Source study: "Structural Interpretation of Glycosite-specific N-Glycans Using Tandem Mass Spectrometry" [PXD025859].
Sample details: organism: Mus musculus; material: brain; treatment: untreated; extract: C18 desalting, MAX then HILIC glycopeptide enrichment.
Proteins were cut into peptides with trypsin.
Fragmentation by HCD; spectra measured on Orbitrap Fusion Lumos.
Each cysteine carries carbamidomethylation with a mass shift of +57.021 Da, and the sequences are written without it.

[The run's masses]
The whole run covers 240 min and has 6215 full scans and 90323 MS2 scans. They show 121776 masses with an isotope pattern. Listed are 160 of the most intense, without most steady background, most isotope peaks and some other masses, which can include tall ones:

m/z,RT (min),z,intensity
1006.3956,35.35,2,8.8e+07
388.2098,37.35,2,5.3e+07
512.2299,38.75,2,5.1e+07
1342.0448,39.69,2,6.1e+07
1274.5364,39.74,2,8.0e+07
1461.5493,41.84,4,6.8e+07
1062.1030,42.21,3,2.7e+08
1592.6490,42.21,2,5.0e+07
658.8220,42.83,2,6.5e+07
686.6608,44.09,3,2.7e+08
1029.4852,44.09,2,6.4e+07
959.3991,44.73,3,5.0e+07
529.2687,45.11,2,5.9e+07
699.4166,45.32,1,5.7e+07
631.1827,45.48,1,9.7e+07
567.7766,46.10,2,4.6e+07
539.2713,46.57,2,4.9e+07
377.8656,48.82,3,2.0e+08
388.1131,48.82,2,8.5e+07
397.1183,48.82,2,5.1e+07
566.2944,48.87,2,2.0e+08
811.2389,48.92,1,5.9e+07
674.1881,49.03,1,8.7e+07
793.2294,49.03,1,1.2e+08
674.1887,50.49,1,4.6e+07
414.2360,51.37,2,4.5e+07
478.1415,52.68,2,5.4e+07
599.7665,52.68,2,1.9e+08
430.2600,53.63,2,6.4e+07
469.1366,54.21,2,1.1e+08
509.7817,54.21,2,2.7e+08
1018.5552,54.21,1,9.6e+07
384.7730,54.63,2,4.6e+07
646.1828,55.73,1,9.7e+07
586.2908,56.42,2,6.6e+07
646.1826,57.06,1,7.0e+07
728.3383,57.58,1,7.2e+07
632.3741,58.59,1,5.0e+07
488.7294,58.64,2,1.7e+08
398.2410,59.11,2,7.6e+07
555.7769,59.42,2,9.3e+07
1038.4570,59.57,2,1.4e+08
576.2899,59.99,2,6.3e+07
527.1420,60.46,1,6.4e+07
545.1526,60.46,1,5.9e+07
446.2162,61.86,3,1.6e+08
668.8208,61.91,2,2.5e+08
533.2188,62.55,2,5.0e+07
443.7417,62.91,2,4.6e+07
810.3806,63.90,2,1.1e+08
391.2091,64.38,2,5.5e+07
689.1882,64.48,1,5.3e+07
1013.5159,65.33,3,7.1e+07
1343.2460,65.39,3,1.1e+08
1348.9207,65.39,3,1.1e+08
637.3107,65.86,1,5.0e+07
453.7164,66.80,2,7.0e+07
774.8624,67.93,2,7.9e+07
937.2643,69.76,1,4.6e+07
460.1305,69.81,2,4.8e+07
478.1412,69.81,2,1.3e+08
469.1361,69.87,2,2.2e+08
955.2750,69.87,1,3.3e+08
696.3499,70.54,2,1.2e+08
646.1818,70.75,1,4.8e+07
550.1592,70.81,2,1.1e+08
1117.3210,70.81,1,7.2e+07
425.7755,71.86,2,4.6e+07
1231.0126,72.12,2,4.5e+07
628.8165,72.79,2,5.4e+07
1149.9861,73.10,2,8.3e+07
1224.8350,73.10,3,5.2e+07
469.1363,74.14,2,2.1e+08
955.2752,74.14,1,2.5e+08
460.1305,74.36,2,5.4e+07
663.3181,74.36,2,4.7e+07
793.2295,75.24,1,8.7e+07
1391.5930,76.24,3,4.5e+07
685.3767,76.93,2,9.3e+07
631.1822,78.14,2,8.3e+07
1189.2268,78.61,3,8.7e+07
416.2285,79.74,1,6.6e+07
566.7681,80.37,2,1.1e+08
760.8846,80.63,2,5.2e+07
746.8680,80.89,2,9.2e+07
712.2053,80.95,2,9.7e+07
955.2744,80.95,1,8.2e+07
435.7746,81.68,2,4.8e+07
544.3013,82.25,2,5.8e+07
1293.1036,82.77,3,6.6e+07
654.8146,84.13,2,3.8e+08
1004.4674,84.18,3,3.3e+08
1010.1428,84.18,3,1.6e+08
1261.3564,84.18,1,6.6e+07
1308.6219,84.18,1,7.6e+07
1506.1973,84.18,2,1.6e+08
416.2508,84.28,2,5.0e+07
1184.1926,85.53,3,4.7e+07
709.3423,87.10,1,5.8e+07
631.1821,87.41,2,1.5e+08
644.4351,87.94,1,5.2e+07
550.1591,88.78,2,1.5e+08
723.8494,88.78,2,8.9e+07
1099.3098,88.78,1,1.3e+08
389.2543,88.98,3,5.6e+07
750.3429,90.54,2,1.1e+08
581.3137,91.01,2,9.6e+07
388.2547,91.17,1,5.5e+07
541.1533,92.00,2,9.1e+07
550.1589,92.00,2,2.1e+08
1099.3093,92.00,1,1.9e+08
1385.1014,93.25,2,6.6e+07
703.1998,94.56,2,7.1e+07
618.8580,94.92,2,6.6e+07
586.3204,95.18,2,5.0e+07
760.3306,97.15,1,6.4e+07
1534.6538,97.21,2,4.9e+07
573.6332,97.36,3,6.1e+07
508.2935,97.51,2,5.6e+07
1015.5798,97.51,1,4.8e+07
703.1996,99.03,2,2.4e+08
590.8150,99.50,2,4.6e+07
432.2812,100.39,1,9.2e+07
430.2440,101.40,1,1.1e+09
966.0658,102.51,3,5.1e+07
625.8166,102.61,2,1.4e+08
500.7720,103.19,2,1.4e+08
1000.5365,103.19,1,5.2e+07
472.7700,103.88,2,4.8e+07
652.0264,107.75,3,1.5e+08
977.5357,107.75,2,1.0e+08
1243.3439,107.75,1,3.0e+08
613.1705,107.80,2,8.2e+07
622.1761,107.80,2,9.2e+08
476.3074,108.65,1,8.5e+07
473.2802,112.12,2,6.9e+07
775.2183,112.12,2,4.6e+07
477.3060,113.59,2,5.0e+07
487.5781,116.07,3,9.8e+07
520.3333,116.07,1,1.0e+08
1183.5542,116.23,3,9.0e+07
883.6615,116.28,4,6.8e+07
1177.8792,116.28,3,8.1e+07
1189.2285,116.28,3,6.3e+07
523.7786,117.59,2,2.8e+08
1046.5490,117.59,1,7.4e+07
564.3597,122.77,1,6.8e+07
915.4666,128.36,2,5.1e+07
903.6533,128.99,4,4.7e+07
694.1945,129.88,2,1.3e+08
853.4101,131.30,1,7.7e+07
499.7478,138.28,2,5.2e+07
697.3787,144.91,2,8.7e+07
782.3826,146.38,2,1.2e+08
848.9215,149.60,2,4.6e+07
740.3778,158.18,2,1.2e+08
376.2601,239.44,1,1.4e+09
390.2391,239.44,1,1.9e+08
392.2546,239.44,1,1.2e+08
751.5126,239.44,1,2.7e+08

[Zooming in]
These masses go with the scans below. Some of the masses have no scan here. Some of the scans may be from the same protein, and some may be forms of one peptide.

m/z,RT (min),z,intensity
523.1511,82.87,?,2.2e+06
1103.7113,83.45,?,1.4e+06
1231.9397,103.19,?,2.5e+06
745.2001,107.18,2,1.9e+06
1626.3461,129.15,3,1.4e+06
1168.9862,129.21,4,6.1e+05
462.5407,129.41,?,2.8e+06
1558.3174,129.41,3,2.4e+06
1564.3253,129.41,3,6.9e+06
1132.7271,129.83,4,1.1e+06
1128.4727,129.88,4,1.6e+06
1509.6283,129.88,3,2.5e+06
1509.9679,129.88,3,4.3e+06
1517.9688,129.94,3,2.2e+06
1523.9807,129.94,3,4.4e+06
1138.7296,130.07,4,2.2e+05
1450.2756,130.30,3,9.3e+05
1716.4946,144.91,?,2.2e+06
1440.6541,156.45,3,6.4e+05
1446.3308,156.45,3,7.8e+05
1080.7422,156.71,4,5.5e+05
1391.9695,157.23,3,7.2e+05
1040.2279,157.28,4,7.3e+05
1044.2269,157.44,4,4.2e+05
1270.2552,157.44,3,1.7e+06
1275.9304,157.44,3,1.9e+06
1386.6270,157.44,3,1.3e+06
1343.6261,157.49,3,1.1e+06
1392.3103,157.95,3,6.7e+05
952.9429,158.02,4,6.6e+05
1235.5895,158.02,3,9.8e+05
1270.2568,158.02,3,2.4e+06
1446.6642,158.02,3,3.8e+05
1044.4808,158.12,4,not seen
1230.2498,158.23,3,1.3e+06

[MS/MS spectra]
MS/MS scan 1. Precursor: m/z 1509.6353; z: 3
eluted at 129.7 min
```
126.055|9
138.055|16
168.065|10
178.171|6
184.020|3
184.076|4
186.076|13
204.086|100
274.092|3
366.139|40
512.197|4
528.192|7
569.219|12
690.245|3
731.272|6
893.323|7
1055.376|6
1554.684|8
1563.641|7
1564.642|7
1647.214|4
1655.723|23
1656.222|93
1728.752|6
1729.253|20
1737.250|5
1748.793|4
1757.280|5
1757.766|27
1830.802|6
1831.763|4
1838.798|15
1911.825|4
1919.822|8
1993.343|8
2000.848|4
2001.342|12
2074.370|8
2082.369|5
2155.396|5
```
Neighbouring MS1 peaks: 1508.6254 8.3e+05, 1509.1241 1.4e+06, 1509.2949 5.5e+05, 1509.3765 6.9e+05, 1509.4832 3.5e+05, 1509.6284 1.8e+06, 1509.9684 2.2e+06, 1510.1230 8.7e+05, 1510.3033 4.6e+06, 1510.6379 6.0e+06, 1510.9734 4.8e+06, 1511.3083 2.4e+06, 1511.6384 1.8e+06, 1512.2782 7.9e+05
Ions assigned: none made
Leading candidate: unknown

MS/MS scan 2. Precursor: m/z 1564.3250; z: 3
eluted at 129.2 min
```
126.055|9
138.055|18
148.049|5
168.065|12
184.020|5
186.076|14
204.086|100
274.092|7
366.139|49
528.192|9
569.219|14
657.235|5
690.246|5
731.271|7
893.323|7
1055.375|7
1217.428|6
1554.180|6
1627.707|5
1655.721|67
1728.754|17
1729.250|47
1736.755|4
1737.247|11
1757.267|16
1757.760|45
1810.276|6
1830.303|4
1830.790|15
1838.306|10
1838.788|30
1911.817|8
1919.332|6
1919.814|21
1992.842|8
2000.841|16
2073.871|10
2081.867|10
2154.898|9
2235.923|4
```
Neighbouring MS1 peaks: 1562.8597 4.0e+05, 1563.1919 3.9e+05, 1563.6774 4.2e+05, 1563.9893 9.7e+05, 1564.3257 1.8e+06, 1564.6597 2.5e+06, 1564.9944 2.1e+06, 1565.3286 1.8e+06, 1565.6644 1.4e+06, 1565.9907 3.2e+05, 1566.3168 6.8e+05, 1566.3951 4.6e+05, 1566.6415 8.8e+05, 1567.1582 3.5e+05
Ions assigned: none made
Leading candidate: no confident match

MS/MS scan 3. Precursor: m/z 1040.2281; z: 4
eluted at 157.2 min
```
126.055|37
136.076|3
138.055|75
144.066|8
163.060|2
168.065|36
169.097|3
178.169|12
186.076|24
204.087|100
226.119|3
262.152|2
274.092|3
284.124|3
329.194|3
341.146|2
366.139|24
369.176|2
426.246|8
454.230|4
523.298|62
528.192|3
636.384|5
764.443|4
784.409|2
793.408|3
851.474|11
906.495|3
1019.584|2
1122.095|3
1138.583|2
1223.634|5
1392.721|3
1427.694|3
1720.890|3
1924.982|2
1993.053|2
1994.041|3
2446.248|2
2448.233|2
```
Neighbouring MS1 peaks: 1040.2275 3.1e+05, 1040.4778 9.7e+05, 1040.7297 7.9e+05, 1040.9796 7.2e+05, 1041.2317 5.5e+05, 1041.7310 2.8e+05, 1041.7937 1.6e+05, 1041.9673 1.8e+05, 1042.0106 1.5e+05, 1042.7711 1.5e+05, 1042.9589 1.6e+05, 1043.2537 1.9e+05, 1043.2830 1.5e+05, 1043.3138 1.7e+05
Ions assigned:
- 329.194: y(3)
- 426.246: y(4)
- 523.298: y(5)
- 262.152: y(5)^2
- 636.384: y(6)
- 764.443: y(8)
- 851.474: y(9)
- 454.230: b(5)
- 793.408: b(8)
- 906.495: b(9)
- 1019.584: b(10)
- 1392.721: b(13)
- 1720.890: b(17)
- 1994.041: b(20)-18
- 138.055: oxonium HexNAc fragment
- 144.066: oxonium HexNAc fragment
- 168.065: oxonium HexNAc-2H2O
- 186.076: oxonium HexNAc-H2O
- 204.087: oxonium HexNAc
- 366.139: oxonium HexHexNAc
- 528.192: oxonium Hex2HexNAc
- 1122.095: Y0^2
- 1223.634: Y1^2
- 2446.248: Y1
- 284.124: internal PGE
- 341.146: internal GPGE
Leading candidate: IGPGEPLELLCNVSGALPPPGR with an N-glycan of about 1915 Da, composition not settled
Confidence: fairly confident
Protein: Immunoglobulin superfamily member 8 (Igsf8, Q8R366)

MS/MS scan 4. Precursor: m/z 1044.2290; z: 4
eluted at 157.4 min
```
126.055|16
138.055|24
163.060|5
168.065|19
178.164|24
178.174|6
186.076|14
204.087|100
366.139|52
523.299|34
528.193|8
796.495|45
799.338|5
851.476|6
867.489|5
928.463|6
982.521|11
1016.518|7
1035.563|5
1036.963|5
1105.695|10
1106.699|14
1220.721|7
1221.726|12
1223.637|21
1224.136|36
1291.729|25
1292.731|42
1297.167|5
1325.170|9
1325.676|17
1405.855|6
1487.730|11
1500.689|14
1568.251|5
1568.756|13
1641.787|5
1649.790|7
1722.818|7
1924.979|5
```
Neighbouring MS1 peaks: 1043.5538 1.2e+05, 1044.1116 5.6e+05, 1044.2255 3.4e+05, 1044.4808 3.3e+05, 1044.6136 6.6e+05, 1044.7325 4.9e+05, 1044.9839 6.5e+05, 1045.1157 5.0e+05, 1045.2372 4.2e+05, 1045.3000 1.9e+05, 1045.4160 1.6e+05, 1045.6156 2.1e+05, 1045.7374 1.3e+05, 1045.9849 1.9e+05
Ions assigned: none made
Leading candidate: no peptide assigned

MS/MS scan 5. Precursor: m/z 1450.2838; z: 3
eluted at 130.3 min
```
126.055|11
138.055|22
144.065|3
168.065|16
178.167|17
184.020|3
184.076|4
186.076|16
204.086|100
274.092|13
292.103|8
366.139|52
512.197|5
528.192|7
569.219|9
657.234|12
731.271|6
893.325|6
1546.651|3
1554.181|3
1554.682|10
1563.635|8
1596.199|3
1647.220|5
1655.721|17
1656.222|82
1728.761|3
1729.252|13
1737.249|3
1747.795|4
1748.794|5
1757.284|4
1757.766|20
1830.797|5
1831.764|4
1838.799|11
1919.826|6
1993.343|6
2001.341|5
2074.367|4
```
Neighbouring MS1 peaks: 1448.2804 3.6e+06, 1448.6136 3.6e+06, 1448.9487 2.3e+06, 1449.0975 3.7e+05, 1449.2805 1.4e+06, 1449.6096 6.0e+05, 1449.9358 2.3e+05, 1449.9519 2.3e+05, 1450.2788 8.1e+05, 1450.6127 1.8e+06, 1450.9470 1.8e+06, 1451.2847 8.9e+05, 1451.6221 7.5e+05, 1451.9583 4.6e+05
Ions assigned: none made
Leading candidate: no peptide assigned

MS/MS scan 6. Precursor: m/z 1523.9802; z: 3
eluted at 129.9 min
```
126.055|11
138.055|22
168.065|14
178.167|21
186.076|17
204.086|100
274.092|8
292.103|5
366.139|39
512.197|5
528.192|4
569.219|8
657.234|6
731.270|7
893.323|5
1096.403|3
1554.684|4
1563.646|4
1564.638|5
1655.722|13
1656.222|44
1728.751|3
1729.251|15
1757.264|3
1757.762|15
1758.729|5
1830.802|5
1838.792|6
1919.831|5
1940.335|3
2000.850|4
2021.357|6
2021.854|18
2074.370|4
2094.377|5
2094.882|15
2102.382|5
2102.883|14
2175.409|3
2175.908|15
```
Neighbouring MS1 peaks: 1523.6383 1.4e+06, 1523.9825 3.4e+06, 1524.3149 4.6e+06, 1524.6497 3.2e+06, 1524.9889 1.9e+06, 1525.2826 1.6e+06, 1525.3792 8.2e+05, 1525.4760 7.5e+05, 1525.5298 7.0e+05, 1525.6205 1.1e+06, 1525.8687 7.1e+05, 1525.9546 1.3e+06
Ions assigned: none made
Leading candidate: no peptide assigned

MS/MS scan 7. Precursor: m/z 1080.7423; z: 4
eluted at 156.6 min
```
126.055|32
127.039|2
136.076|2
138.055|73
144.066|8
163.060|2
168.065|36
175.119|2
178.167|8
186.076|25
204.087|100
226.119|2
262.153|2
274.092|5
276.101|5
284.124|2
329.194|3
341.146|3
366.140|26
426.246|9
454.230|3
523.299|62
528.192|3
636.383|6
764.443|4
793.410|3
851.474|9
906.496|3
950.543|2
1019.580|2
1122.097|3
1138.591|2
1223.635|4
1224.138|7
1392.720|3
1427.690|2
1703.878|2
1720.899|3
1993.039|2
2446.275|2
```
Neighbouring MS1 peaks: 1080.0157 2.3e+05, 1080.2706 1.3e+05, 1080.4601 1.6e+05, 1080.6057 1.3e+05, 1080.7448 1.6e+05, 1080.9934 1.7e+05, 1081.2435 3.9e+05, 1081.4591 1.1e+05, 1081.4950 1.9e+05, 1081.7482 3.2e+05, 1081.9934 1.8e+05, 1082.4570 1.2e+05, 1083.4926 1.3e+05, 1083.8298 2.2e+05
Ions assigned:
- 175.119: y(1)
- 329.194: y(3)
- 426.246: y(4)
- 523.299: y(5)
- 262.153: y(5)^2
- 636.383: y(6)
- 764.443: y(8)
- 851.474: y(9)
- 950.543: y(10)
- 454.230: b(5)
- 793.410: b(8)
- 906.496: b(9)
- 1019.580: b(10)
- 1392.720: b(13)
- 1720.899: b(17)
- 1703.878: b(17)-17
- 138.055: oxonium HexNAc fragment
- 144.066: oxonium HexNAc fragment
- 168.065: oxonium HexNAc-2H2O
- 186.076: oxonium HexNAc-H2O
- 204.087: oxonium HexNAc
- 366.140: oxonium HexHexNAc
- 528.192: oxonium Hex2HexNAc
- 1122.097: Y0^2
- 1223.635: Y1^2
- 2446.275: Y1
- 284.124: internal PGE
- 341.146: internal GPGE
- 1224.138: Y1^2 isotope
Leading candidate: IGPGEPLELLCNVSGALPPPGR with an N-glycan of about 2077 Da, composition not settled
Confidence: fairly confident
Protein: Immunoglobulin superfamily member 8 (Igsf8, Q8R366)

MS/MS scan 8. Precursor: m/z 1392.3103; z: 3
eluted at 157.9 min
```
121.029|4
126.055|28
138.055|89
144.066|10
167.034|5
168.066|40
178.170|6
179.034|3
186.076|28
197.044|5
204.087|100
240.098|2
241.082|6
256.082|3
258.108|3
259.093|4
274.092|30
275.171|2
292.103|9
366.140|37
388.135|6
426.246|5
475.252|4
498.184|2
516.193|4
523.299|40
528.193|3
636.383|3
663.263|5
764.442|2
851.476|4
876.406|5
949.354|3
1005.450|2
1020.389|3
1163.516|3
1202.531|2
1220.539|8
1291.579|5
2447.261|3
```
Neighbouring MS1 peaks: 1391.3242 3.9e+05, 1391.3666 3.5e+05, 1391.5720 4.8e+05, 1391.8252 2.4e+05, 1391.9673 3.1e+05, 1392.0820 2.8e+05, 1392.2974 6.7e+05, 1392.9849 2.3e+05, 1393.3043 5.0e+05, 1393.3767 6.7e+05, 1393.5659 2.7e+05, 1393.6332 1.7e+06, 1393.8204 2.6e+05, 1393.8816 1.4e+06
Ions assigned: none made
Leading candidate: not identified

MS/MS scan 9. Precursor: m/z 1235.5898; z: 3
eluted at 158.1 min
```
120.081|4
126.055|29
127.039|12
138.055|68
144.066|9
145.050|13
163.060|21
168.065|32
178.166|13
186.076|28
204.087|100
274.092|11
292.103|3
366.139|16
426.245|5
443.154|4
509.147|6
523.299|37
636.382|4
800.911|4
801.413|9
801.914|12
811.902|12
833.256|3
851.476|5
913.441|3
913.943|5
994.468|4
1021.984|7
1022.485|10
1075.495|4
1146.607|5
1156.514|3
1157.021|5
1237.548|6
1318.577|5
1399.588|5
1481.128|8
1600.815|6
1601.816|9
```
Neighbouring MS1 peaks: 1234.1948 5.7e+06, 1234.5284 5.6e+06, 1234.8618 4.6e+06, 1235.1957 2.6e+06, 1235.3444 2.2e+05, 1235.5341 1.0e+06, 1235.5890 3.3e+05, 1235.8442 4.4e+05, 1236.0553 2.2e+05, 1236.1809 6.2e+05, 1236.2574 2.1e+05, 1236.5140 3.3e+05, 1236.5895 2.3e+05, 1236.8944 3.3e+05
Ions assigned: none made
Leading candidate: unknown

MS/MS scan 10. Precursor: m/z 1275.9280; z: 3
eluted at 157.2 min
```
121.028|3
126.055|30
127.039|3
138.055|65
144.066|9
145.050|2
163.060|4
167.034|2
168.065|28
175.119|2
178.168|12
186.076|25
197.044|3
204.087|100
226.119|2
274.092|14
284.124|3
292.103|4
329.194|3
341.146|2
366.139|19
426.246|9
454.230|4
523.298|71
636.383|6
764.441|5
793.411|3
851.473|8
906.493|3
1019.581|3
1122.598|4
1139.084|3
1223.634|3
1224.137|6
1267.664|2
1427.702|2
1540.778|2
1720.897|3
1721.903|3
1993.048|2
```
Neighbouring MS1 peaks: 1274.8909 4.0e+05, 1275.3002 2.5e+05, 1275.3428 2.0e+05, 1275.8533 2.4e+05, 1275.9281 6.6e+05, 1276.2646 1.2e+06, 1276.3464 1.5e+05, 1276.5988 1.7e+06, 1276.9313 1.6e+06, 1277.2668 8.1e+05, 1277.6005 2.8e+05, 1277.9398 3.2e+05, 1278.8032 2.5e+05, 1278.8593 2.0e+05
Ions assigned: none made
Leading candidate: not identified

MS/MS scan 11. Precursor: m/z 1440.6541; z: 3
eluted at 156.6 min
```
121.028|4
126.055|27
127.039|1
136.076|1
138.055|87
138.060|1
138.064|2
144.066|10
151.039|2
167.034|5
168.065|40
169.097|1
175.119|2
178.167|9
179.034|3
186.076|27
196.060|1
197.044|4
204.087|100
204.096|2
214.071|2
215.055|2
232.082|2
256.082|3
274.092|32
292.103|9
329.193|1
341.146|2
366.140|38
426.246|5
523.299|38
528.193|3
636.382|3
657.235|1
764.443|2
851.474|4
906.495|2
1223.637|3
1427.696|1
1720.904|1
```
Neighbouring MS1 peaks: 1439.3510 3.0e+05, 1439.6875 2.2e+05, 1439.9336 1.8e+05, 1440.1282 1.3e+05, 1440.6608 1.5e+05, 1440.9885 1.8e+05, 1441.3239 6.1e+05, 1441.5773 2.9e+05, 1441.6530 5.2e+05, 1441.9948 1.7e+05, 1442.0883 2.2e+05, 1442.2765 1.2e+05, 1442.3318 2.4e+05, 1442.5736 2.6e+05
Ions assigned: none made
Leading candidate: unknown

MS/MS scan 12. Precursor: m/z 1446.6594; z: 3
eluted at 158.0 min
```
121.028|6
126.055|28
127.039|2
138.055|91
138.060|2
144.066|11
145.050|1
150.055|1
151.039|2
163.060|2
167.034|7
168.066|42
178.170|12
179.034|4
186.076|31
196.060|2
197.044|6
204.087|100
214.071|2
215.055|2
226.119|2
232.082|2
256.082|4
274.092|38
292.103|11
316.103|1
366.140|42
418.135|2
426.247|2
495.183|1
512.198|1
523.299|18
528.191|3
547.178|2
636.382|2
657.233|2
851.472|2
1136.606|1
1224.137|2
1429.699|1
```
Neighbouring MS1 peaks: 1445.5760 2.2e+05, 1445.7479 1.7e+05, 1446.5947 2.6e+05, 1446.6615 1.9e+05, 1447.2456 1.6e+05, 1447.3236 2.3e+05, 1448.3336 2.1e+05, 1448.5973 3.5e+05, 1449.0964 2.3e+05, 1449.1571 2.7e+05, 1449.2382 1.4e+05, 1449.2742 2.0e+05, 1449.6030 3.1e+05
Ions assigned: none made
Leading candidate: unidentified

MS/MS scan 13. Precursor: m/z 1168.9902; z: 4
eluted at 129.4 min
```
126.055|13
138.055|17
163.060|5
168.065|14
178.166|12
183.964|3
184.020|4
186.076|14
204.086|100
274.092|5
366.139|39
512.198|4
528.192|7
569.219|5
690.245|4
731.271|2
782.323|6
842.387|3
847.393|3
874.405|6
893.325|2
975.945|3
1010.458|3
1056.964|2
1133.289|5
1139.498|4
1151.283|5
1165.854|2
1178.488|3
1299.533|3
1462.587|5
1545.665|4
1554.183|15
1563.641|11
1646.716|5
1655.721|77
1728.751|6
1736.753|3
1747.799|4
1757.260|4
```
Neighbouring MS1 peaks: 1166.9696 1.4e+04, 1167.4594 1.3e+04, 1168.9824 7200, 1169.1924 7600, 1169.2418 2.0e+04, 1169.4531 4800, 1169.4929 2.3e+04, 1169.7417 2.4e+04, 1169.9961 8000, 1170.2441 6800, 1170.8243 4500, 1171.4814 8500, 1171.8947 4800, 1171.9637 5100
Ions assigned:
- 847.393: b(8)
- 1010.458: b(9)
- 1139.498: b(10)
- 1299.533: b(11)
- 1462.587: b(12)
- 1563.641: b(13)
- 138.055: oxonium HexNAc fragment
- 168.065: oxonium HexNAc-2H2O
- 186.076: oxonium HexNAc-H2O
- 204.086: oxonium HexNAc
- 366.139: oxonium HexHexNAc
- 512.198: oxonium HexHexNAcFuc
- 528.192: oxonium Hex2HexNAc
- 1554.183: Y0^2
- 1655.721: Y1^2
- 1728.751: Y1+Fuc^2
- 1757.260: Y2^2
Leading candidate: LQAQDSGFYECYTPSTDTQYLGNYSAK, glycosylated (about 1566 Da of glycan, composition uncertain)
Confidence: fairly confident
Protein: Immunoglobulin superfamily member 8 (Igsf8, Q8R366)

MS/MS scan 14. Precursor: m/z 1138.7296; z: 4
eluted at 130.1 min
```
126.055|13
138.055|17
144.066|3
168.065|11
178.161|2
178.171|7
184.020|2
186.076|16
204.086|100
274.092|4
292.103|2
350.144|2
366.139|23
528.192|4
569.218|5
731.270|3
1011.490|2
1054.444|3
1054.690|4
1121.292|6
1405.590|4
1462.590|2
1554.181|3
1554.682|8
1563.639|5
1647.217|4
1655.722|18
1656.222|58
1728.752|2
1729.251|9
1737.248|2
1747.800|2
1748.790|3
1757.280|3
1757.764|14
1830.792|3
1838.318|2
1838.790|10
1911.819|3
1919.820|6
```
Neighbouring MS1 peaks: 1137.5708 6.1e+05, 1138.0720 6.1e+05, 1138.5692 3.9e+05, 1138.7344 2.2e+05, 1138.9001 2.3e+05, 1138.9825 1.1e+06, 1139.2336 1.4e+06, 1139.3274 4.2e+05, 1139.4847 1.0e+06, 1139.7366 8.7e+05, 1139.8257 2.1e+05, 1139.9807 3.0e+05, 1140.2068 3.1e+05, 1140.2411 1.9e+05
Ions assigned: none made
Leading candidate: no confident match

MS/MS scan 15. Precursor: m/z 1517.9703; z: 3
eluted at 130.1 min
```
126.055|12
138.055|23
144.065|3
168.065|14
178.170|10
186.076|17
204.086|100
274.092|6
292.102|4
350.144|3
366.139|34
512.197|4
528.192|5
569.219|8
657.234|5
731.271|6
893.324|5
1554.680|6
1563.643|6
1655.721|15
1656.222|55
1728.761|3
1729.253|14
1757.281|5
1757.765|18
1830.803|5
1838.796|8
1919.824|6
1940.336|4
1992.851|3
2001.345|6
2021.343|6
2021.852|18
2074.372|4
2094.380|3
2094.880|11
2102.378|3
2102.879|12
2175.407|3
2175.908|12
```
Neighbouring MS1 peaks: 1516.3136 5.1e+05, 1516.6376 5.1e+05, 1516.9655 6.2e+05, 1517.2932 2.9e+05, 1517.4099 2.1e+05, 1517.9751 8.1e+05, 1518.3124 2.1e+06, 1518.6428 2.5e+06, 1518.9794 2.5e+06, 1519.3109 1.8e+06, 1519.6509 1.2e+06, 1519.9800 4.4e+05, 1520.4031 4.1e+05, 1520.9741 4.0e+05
Ions assigned: none made
Leading candidate: not identified

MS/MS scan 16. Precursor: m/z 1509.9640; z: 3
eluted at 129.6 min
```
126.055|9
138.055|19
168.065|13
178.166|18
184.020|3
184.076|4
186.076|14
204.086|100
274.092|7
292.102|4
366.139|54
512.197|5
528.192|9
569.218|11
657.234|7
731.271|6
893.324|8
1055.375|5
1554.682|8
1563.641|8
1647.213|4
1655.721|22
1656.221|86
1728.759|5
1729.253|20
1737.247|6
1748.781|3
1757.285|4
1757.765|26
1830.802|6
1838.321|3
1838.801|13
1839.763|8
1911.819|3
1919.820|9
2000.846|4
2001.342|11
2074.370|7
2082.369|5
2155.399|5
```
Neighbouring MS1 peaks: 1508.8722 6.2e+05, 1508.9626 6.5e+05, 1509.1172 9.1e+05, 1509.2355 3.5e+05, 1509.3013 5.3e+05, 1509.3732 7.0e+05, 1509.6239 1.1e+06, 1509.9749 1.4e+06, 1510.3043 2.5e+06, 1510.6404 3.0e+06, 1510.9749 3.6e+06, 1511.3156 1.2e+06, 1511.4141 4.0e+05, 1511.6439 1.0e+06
Ions assigned: none made
Leading candidate: no confident match

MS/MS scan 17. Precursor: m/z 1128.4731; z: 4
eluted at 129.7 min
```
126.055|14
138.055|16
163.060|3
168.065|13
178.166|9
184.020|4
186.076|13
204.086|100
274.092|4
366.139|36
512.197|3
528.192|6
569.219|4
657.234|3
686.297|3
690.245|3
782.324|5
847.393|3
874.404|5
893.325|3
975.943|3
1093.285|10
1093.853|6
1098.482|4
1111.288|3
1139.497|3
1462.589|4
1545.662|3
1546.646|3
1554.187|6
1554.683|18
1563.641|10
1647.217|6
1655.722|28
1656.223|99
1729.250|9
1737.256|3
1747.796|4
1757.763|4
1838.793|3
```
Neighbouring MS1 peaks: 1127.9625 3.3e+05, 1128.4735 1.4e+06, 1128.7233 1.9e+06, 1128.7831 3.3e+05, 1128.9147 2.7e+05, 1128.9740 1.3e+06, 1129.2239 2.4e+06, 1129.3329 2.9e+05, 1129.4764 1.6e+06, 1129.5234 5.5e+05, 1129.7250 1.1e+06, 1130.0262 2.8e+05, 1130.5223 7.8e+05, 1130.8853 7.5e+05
Ions assigned: none made
Leading candidate: no peptide assigned

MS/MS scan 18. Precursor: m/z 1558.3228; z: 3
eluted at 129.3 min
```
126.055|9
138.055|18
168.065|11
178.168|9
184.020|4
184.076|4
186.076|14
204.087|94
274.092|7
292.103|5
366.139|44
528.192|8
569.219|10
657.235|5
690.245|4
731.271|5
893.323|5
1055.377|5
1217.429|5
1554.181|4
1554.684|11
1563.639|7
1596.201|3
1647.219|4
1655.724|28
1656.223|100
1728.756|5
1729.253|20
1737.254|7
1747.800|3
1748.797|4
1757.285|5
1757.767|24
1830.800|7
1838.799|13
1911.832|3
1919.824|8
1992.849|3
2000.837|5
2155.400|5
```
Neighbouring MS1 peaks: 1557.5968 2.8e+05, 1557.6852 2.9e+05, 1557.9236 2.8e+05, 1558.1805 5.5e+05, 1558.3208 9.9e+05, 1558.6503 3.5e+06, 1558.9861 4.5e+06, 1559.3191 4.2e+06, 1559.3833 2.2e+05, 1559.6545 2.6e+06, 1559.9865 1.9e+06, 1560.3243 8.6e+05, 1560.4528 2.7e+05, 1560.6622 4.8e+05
Ions assigned: none made
Leading candidate: unknown

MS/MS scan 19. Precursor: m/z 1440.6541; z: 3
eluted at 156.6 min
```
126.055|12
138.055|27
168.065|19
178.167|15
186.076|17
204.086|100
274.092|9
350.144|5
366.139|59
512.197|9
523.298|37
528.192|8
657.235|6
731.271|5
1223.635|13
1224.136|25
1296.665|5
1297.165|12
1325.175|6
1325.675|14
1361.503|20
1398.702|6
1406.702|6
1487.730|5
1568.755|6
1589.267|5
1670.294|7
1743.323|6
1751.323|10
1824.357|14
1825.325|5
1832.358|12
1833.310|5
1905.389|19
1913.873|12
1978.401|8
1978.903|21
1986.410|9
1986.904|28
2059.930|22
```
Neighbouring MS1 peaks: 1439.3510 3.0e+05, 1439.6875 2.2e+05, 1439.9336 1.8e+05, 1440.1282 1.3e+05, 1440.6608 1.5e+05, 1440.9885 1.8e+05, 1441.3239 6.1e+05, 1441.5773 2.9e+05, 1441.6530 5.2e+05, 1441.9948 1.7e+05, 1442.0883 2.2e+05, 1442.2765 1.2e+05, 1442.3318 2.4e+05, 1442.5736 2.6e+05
Ions assigned: none made
Leading candidate: not identified

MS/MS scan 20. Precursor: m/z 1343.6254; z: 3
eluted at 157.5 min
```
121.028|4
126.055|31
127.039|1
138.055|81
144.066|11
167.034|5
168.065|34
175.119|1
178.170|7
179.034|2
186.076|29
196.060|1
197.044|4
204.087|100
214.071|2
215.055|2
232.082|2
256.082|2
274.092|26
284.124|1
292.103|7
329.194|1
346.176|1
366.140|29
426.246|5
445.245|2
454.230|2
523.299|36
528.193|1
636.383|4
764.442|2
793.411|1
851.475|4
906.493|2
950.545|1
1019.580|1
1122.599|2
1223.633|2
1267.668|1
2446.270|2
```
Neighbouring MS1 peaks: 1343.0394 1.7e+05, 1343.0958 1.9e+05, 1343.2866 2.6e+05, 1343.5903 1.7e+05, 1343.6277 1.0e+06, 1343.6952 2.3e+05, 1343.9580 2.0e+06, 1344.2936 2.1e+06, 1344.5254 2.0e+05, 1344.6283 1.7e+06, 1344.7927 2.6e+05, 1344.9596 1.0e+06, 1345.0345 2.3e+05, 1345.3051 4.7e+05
Ions assigned: none made
Leading candidate: no confident match

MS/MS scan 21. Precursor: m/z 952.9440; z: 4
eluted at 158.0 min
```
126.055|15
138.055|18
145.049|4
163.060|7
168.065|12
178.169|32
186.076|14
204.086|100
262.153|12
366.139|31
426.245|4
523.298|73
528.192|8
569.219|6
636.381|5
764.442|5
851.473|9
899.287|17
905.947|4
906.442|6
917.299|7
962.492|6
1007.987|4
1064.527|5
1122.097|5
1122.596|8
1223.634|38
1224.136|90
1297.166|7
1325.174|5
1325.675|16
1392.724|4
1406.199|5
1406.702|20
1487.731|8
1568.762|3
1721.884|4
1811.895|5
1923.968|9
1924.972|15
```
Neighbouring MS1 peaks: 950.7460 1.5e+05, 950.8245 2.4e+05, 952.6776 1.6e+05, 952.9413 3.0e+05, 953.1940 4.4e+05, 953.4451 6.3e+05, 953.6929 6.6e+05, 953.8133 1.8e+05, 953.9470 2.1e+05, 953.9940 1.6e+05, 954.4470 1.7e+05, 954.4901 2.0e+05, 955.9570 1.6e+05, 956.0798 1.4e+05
Ions assigned:
- 426.245: y(4)
- 523.298: y(5)
- 262.153: y(5)^2
- 636.381: y(6)
- 764.442: y(8)
- 851.473: y(9)
- 1392.724: b(13)
- 138.055: oxonium HexNAc fragment
- 168.065: oxonium HexNAc-2H2O
- 186.076: oxonium HexNAc-H2O
- 204.086: oxonium HexNAc
- 366.139: oxonium HexHexNAc
- 528.192: oxonium Hex2HexNAc
- 1122.097: Y0^2
- 1223.634: Y1^2
- 1325.174: Y2^2
- 1406.199: Y3^2
- 1122.596: Y0^2 isotope
- 1224.136: Y1^2 isotope
Leading candidate: IGPGEPLELLCN[Glycan:HexNAc3Hex5Fuc1]VSGALPPPGR
Confidence: fairly confident
Protein: Immunoglobulin superfamily member 8 (Igsf8, Q8R366)

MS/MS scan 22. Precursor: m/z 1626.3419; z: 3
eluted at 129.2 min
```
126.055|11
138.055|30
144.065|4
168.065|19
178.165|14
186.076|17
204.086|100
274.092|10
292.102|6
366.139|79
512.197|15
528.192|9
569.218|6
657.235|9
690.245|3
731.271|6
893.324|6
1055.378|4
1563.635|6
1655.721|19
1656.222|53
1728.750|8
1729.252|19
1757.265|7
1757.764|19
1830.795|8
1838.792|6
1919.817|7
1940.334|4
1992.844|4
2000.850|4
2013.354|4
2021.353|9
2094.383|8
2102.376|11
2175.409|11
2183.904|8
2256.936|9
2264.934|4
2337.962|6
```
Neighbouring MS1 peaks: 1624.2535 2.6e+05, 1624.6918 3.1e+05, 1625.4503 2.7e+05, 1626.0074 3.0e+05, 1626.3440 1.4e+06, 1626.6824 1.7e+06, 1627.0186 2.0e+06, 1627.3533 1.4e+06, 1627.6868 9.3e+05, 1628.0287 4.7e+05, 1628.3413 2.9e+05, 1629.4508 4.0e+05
Ions assigned: none made
Leading candidate: none found

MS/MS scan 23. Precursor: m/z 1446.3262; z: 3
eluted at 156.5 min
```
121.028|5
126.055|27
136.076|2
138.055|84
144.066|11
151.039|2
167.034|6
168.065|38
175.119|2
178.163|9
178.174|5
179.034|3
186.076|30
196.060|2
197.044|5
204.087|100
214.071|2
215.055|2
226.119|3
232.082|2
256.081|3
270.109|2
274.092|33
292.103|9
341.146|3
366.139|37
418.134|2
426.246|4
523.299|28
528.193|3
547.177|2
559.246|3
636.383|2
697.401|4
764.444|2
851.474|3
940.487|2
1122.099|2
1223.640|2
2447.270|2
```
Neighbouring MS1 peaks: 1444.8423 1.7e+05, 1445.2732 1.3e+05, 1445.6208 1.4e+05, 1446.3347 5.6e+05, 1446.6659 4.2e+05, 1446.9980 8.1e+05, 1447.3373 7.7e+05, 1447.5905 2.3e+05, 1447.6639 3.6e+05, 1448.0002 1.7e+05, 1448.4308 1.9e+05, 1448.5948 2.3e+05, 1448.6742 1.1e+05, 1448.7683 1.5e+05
Ions assigned:
- 175.119: y(1)
- 426.246: y(4)
- 523.299: y(5)
- 636.383: y(6)
- 764.444: y(8)
- 851.474: y(9)
- 138.055: oxonium HexNAc fragment
- 144.066: oxonium HexNAc fragment
- 168.065: oxonium HexNAc-2H2O
- 186.076: oxonium HexNAc-H2O
- 204.087: oxonium HexNAc
- 366.139: oxonium HexHexNAc
- 528.193: oxonium Hex2HexNAc
- 1122.099: Y0^2
- 1223.640: Y1^2
- 341.146: internal GPGE
Leading candidate: IGPGEPLELLCNVSGALPPPGR, glycosylated (about 2093 Da of glycan, composition uncertain), taking the precursor as the M+1 isotope peak
Confidence: fairly confident
Protein: Immunoglobulin superfamily member 8 (Igsf8, Q8R366)

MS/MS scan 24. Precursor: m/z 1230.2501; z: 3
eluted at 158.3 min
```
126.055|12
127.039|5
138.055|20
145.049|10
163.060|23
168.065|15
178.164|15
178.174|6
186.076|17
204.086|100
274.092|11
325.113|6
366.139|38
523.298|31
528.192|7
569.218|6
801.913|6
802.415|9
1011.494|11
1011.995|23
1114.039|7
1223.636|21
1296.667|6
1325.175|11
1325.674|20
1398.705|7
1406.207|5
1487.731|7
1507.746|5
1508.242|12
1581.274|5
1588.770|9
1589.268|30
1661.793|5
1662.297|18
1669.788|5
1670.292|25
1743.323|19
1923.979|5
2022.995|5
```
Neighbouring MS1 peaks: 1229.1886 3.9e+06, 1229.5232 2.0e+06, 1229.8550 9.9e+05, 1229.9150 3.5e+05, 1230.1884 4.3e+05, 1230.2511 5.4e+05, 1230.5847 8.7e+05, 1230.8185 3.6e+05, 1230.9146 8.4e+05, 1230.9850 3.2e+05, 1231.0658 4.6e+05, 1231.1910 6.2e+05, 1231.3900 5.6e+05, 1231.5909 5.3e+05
Ions assigned: none made
Leading candidate: unidentified

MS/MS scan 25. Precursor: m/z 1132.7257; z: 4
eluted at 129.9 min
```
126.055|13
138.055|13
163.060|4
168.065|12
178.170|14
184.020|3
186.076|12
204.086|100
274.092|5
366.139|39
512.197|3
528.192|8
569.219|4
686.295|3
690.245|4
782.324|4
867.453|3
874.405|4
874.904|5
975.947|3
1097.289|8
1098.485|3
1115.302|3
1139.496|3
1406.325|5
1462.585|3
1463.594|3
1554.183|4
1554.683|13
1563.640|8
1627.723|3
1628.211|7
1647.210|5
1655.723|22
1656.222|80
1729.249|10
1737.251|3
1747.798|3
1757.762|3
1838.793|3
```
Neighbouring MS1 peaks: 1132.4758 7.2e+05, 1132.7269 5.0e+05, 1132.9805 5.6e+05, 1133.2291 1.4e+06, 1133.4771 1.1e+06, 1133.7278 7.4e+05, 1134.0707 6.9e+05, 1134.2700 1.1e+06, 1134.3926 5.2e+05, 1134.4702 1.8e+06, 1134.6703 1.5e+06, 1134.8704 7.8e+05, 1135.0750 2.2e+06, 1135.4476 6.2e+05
Ions assigned: none made
Leading candidate: no confident match

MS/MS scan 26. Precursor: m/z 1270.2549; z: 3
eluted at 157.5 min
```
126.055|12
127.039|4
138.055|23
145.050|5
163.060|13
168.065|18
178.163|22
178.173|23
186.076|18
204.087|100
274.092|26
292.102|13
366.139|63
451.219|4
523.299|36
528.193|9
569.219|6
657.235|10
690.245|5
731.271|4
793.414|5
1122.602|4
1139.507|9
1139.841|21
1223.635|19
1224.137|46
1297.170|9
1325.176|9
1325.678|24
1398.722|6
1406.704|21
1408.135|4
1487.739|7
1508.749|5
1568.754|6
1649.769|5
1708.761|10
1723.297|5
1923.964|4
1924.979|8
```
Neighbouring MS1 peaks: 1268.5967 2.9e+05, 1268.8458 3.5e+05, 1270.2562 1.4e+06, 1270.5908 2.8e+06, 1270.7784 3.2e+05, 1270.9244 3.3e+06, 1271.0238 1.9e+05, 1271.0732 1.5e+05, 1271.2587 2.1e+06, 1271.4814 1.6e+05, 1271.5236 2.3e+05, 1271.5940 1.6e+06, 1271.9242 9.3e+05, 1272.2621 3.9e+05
Ions assigned: none made
Leading candidate: none found

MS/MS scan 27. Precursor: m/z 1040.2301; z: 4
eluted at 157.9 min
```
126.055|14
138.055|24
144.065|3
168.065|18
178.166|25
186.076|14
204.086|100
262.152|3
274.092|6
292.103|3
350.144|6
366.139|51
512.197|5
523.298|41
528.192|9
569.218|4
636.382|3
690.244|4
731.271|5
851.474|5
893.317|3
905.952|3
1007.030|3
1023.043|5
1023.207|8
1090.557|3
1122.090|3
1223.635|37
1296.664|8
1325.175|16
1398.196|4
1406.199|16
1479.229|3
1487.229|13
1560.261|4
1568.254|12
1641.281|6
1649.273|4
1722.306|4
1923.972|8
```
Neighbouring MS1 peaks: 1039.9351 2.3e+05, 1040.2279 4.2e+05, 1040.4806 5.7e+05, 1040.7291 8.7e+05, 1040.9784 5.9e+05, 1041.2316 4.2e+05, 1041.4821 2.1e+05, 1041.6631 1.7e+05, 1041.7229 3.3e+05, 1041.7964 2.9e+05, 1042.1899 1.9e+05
Ions assigned: none made
Leading candidate: no reliable match

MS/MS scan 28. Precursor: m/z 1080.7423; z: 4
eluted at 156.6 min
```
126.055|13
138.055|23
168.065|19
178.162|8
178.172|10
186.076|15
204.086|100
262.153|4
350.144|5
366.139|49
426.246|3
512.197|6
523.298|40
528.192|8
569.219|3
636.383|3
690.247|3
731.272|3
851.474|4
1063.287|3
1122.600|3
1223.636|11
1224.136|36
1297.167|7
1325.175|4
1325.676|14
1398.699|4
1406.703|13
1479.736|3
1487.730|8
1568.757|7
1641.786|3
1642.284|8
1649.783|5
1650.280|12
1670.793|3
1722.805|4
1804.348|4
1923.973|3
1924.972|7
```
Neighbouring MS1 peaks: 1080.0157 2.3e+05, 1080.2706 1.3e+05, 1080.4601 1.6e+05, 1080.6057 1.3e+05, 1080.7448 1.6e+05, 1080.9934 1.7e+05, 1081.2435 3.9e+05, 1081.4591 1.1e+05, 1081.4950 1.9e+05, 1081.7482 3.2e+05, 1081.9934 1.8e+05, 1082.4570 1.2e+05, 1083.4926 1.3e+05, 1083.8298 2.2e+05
Ions assigned:
- 426.246: y(4)
- 523.298: y(5)
- 262.153: y(5)^2
- 636.383: y(6)
- 851.474: y(9)
- 138.055: oxonium HexNAc fragment
- 168.065: oxonium HexNAc-2H2O
- 186.076: oxonium HexNAc-H2O
- 204.086: oxonium HexNAc
- 366.139: oxonium HexHexNAc
- 512.197: oxonium HexHexNAcFuc
- 528.192: oxonium Hex2HexNAc
- 1223.636: Y1^2
- 1325.175: Y2^2
Leading candidate: IGPGEPLELLCNVSGALPPPGR carrying about 2077 Da of N-glycan of unsettled composition
Confidence: fairly confident
Protein: Immunoglobulin superfamily member 8 (Igsf8, Q8R366)

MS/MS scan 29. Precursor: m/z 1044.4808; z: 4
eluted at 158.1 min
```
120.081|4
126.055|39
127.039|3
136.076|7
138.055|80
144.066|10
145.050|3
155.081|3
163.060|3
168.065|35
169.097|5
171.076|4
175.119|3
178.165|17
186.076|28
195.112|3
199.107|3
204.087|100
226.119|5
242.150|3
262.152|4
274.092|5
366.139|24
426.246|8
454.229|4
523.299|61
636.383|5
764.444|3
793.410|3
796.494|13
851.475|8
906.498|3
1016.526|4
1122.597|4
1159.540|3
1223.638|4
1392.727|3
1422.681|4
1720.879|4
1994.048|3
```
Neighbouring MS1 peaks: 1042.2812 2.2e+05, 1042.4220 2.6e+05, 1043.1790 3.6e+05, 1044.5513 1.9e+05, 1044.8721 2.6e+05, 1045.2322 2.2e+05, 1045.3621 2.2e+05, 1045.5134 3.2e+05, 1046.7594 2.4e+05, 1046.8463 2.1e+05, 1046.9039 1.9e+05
Ions assigned: none made
Leading candidate: unidentified

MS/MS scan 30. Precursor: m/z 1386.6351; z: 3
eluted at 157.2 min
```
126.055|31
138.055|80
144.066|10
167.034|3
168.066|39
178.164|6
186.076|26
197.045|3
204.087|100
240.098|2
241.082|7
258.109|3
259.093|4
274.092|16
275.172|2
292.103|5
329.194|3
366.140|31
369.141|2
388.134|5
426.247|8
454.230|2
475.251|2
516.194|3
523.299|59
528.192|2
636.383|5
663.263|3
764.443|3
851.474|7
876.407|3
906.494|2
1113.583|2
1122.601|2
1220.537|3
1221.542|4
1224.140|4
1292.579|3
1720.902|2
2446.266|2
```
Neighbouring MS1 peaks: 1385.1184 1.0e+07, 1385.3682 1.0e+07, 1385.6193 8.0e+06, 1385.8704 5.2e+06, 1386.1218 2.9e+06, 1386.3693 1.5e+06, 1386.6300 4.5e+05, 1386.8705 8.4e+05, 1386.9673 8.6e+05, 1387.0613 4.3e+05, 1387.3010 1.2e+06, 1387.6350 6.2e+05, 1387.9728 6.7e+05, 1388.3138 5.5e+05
Ions assigned: none made
Leading candidate: no reliable match

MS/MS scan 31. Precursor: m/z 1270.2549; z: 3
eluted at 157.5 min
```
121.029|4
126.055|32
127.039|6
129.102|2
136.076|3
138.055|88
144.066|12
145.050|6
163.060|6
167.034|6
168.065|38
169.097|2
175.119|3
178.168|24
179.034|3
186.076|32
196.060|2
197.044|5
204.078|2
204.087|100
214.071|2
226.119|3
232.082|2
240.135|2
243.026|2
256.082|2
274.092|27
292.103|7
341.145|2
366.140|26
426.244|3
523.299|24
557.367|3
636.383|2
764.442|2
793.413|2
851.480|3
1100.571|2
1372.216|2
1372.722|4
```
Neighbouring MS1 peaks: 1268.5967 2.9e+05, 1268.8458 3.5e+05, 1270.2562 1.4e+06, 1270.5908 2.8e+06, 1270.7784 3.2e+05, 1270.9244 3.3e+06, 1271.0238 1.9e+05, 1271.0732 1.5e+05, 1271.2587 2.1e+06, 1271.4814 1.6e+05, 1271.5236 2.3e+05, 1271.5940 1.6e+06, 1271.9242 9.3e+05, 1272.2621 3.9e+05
Ions assigned: none made
Leading candidate: unidentified

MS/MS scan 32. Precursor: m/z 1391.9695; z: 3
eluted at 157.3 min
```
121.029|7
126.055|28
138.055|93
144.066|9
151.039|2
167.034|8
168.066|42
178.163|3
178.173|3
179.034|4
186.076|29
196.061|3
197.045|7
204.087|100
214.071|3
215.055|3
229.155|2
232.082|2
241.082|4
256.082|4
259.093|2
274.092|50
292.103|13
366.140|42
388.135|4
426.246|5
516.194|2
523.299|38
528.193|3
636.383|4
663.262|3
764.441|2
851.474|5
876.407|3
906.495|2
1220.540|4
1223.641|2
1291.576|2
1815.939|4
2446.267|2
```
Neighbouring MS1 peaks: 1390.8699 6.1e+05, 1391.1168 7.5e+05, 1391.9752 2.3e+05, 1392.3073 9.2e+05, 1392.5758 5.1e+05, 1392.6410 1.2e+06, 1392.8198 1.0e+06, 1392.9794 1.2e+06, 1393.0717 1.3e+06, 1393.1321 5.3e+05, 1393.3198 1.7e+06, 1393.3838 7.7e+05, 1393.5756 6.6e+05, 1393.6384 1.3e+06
Ions assigned: none made
Leading candidate: no confident match

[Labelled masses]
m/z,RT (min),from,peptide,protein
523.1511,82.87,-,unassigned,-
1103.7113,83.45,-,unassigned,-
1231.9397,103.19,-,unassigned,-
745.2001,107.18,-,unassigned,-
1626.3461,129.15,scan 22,unassigned,-
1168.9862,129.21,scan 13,LQAQDSGFYECYTPSTDTQYLGNYSAK carrying about 1566 Da of N-glycan of unsettled composition,Igsf8
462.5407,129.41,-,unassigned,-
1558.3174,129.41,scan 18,unassigned,-
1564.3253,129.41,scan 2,unassigned,-
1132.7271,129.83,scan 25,unassigned,-
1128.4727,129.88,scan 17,unassigned,-
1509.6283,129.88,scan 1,unassigned,-
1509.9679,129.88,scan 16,unassigned,-
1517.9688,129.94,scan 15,unassigned,-
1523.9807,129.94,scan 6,unassigned,-
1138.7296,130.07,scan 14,unassigned,-
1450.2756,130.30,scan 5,unassigned,-
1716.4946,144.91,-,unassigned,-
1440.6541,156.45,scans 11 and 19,unassigned,-
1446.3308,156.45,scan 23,"IGPGEPLELLCNVSGALPPPGR carrying about 2093 Da of N-glycan of unsettled composition, taking the precursor as the M+1 isotope peak",Igsf8
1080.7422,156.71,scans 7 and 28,"IGPGEPLELLCNVSGALPPPGR with an N-glycan of about 2077 Da, composition not settled",Igsf8
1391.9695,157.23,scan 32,unassigned,-
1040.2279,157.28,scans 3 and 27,"IGPGEPLELLCNVSGALPPPGR, glycosylated (about 1915 Da of glycan, composition uncertain)",Igsf8
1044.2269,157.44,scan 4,unassigned,-
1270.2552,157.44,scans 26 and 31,unassigned,-
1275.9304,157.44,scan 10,unassigned,-
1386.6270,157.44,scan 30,unassigned,-
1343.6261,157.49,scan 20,unassigned,-
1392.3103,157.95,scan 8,unassigned,-
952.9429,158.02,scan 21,IGPGEPLELLCN[Glycan:HexNAc3Hex5Fuc1]VSGALPPPGR,Igsf8
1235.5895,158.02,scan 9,unassigned,-
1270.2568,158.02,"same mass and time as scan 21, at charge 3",IGPGEPLELLCN[Glycan:HexNAc3Hex5Fuc1]VSGALPPPGR,Igsf8
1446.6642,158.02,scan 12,unassigned,-
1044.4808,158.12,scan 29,unassigned,-
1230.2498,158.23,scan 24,unassigned,-

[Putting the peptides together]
- Scans 3, 7, 13, 21, 23 and 28: 2 peptides of Immunoglobulin superfamily member 8 (Igsf8, Q8R366). These scans cover residues 115-141 and 314-335 of its 611 residues.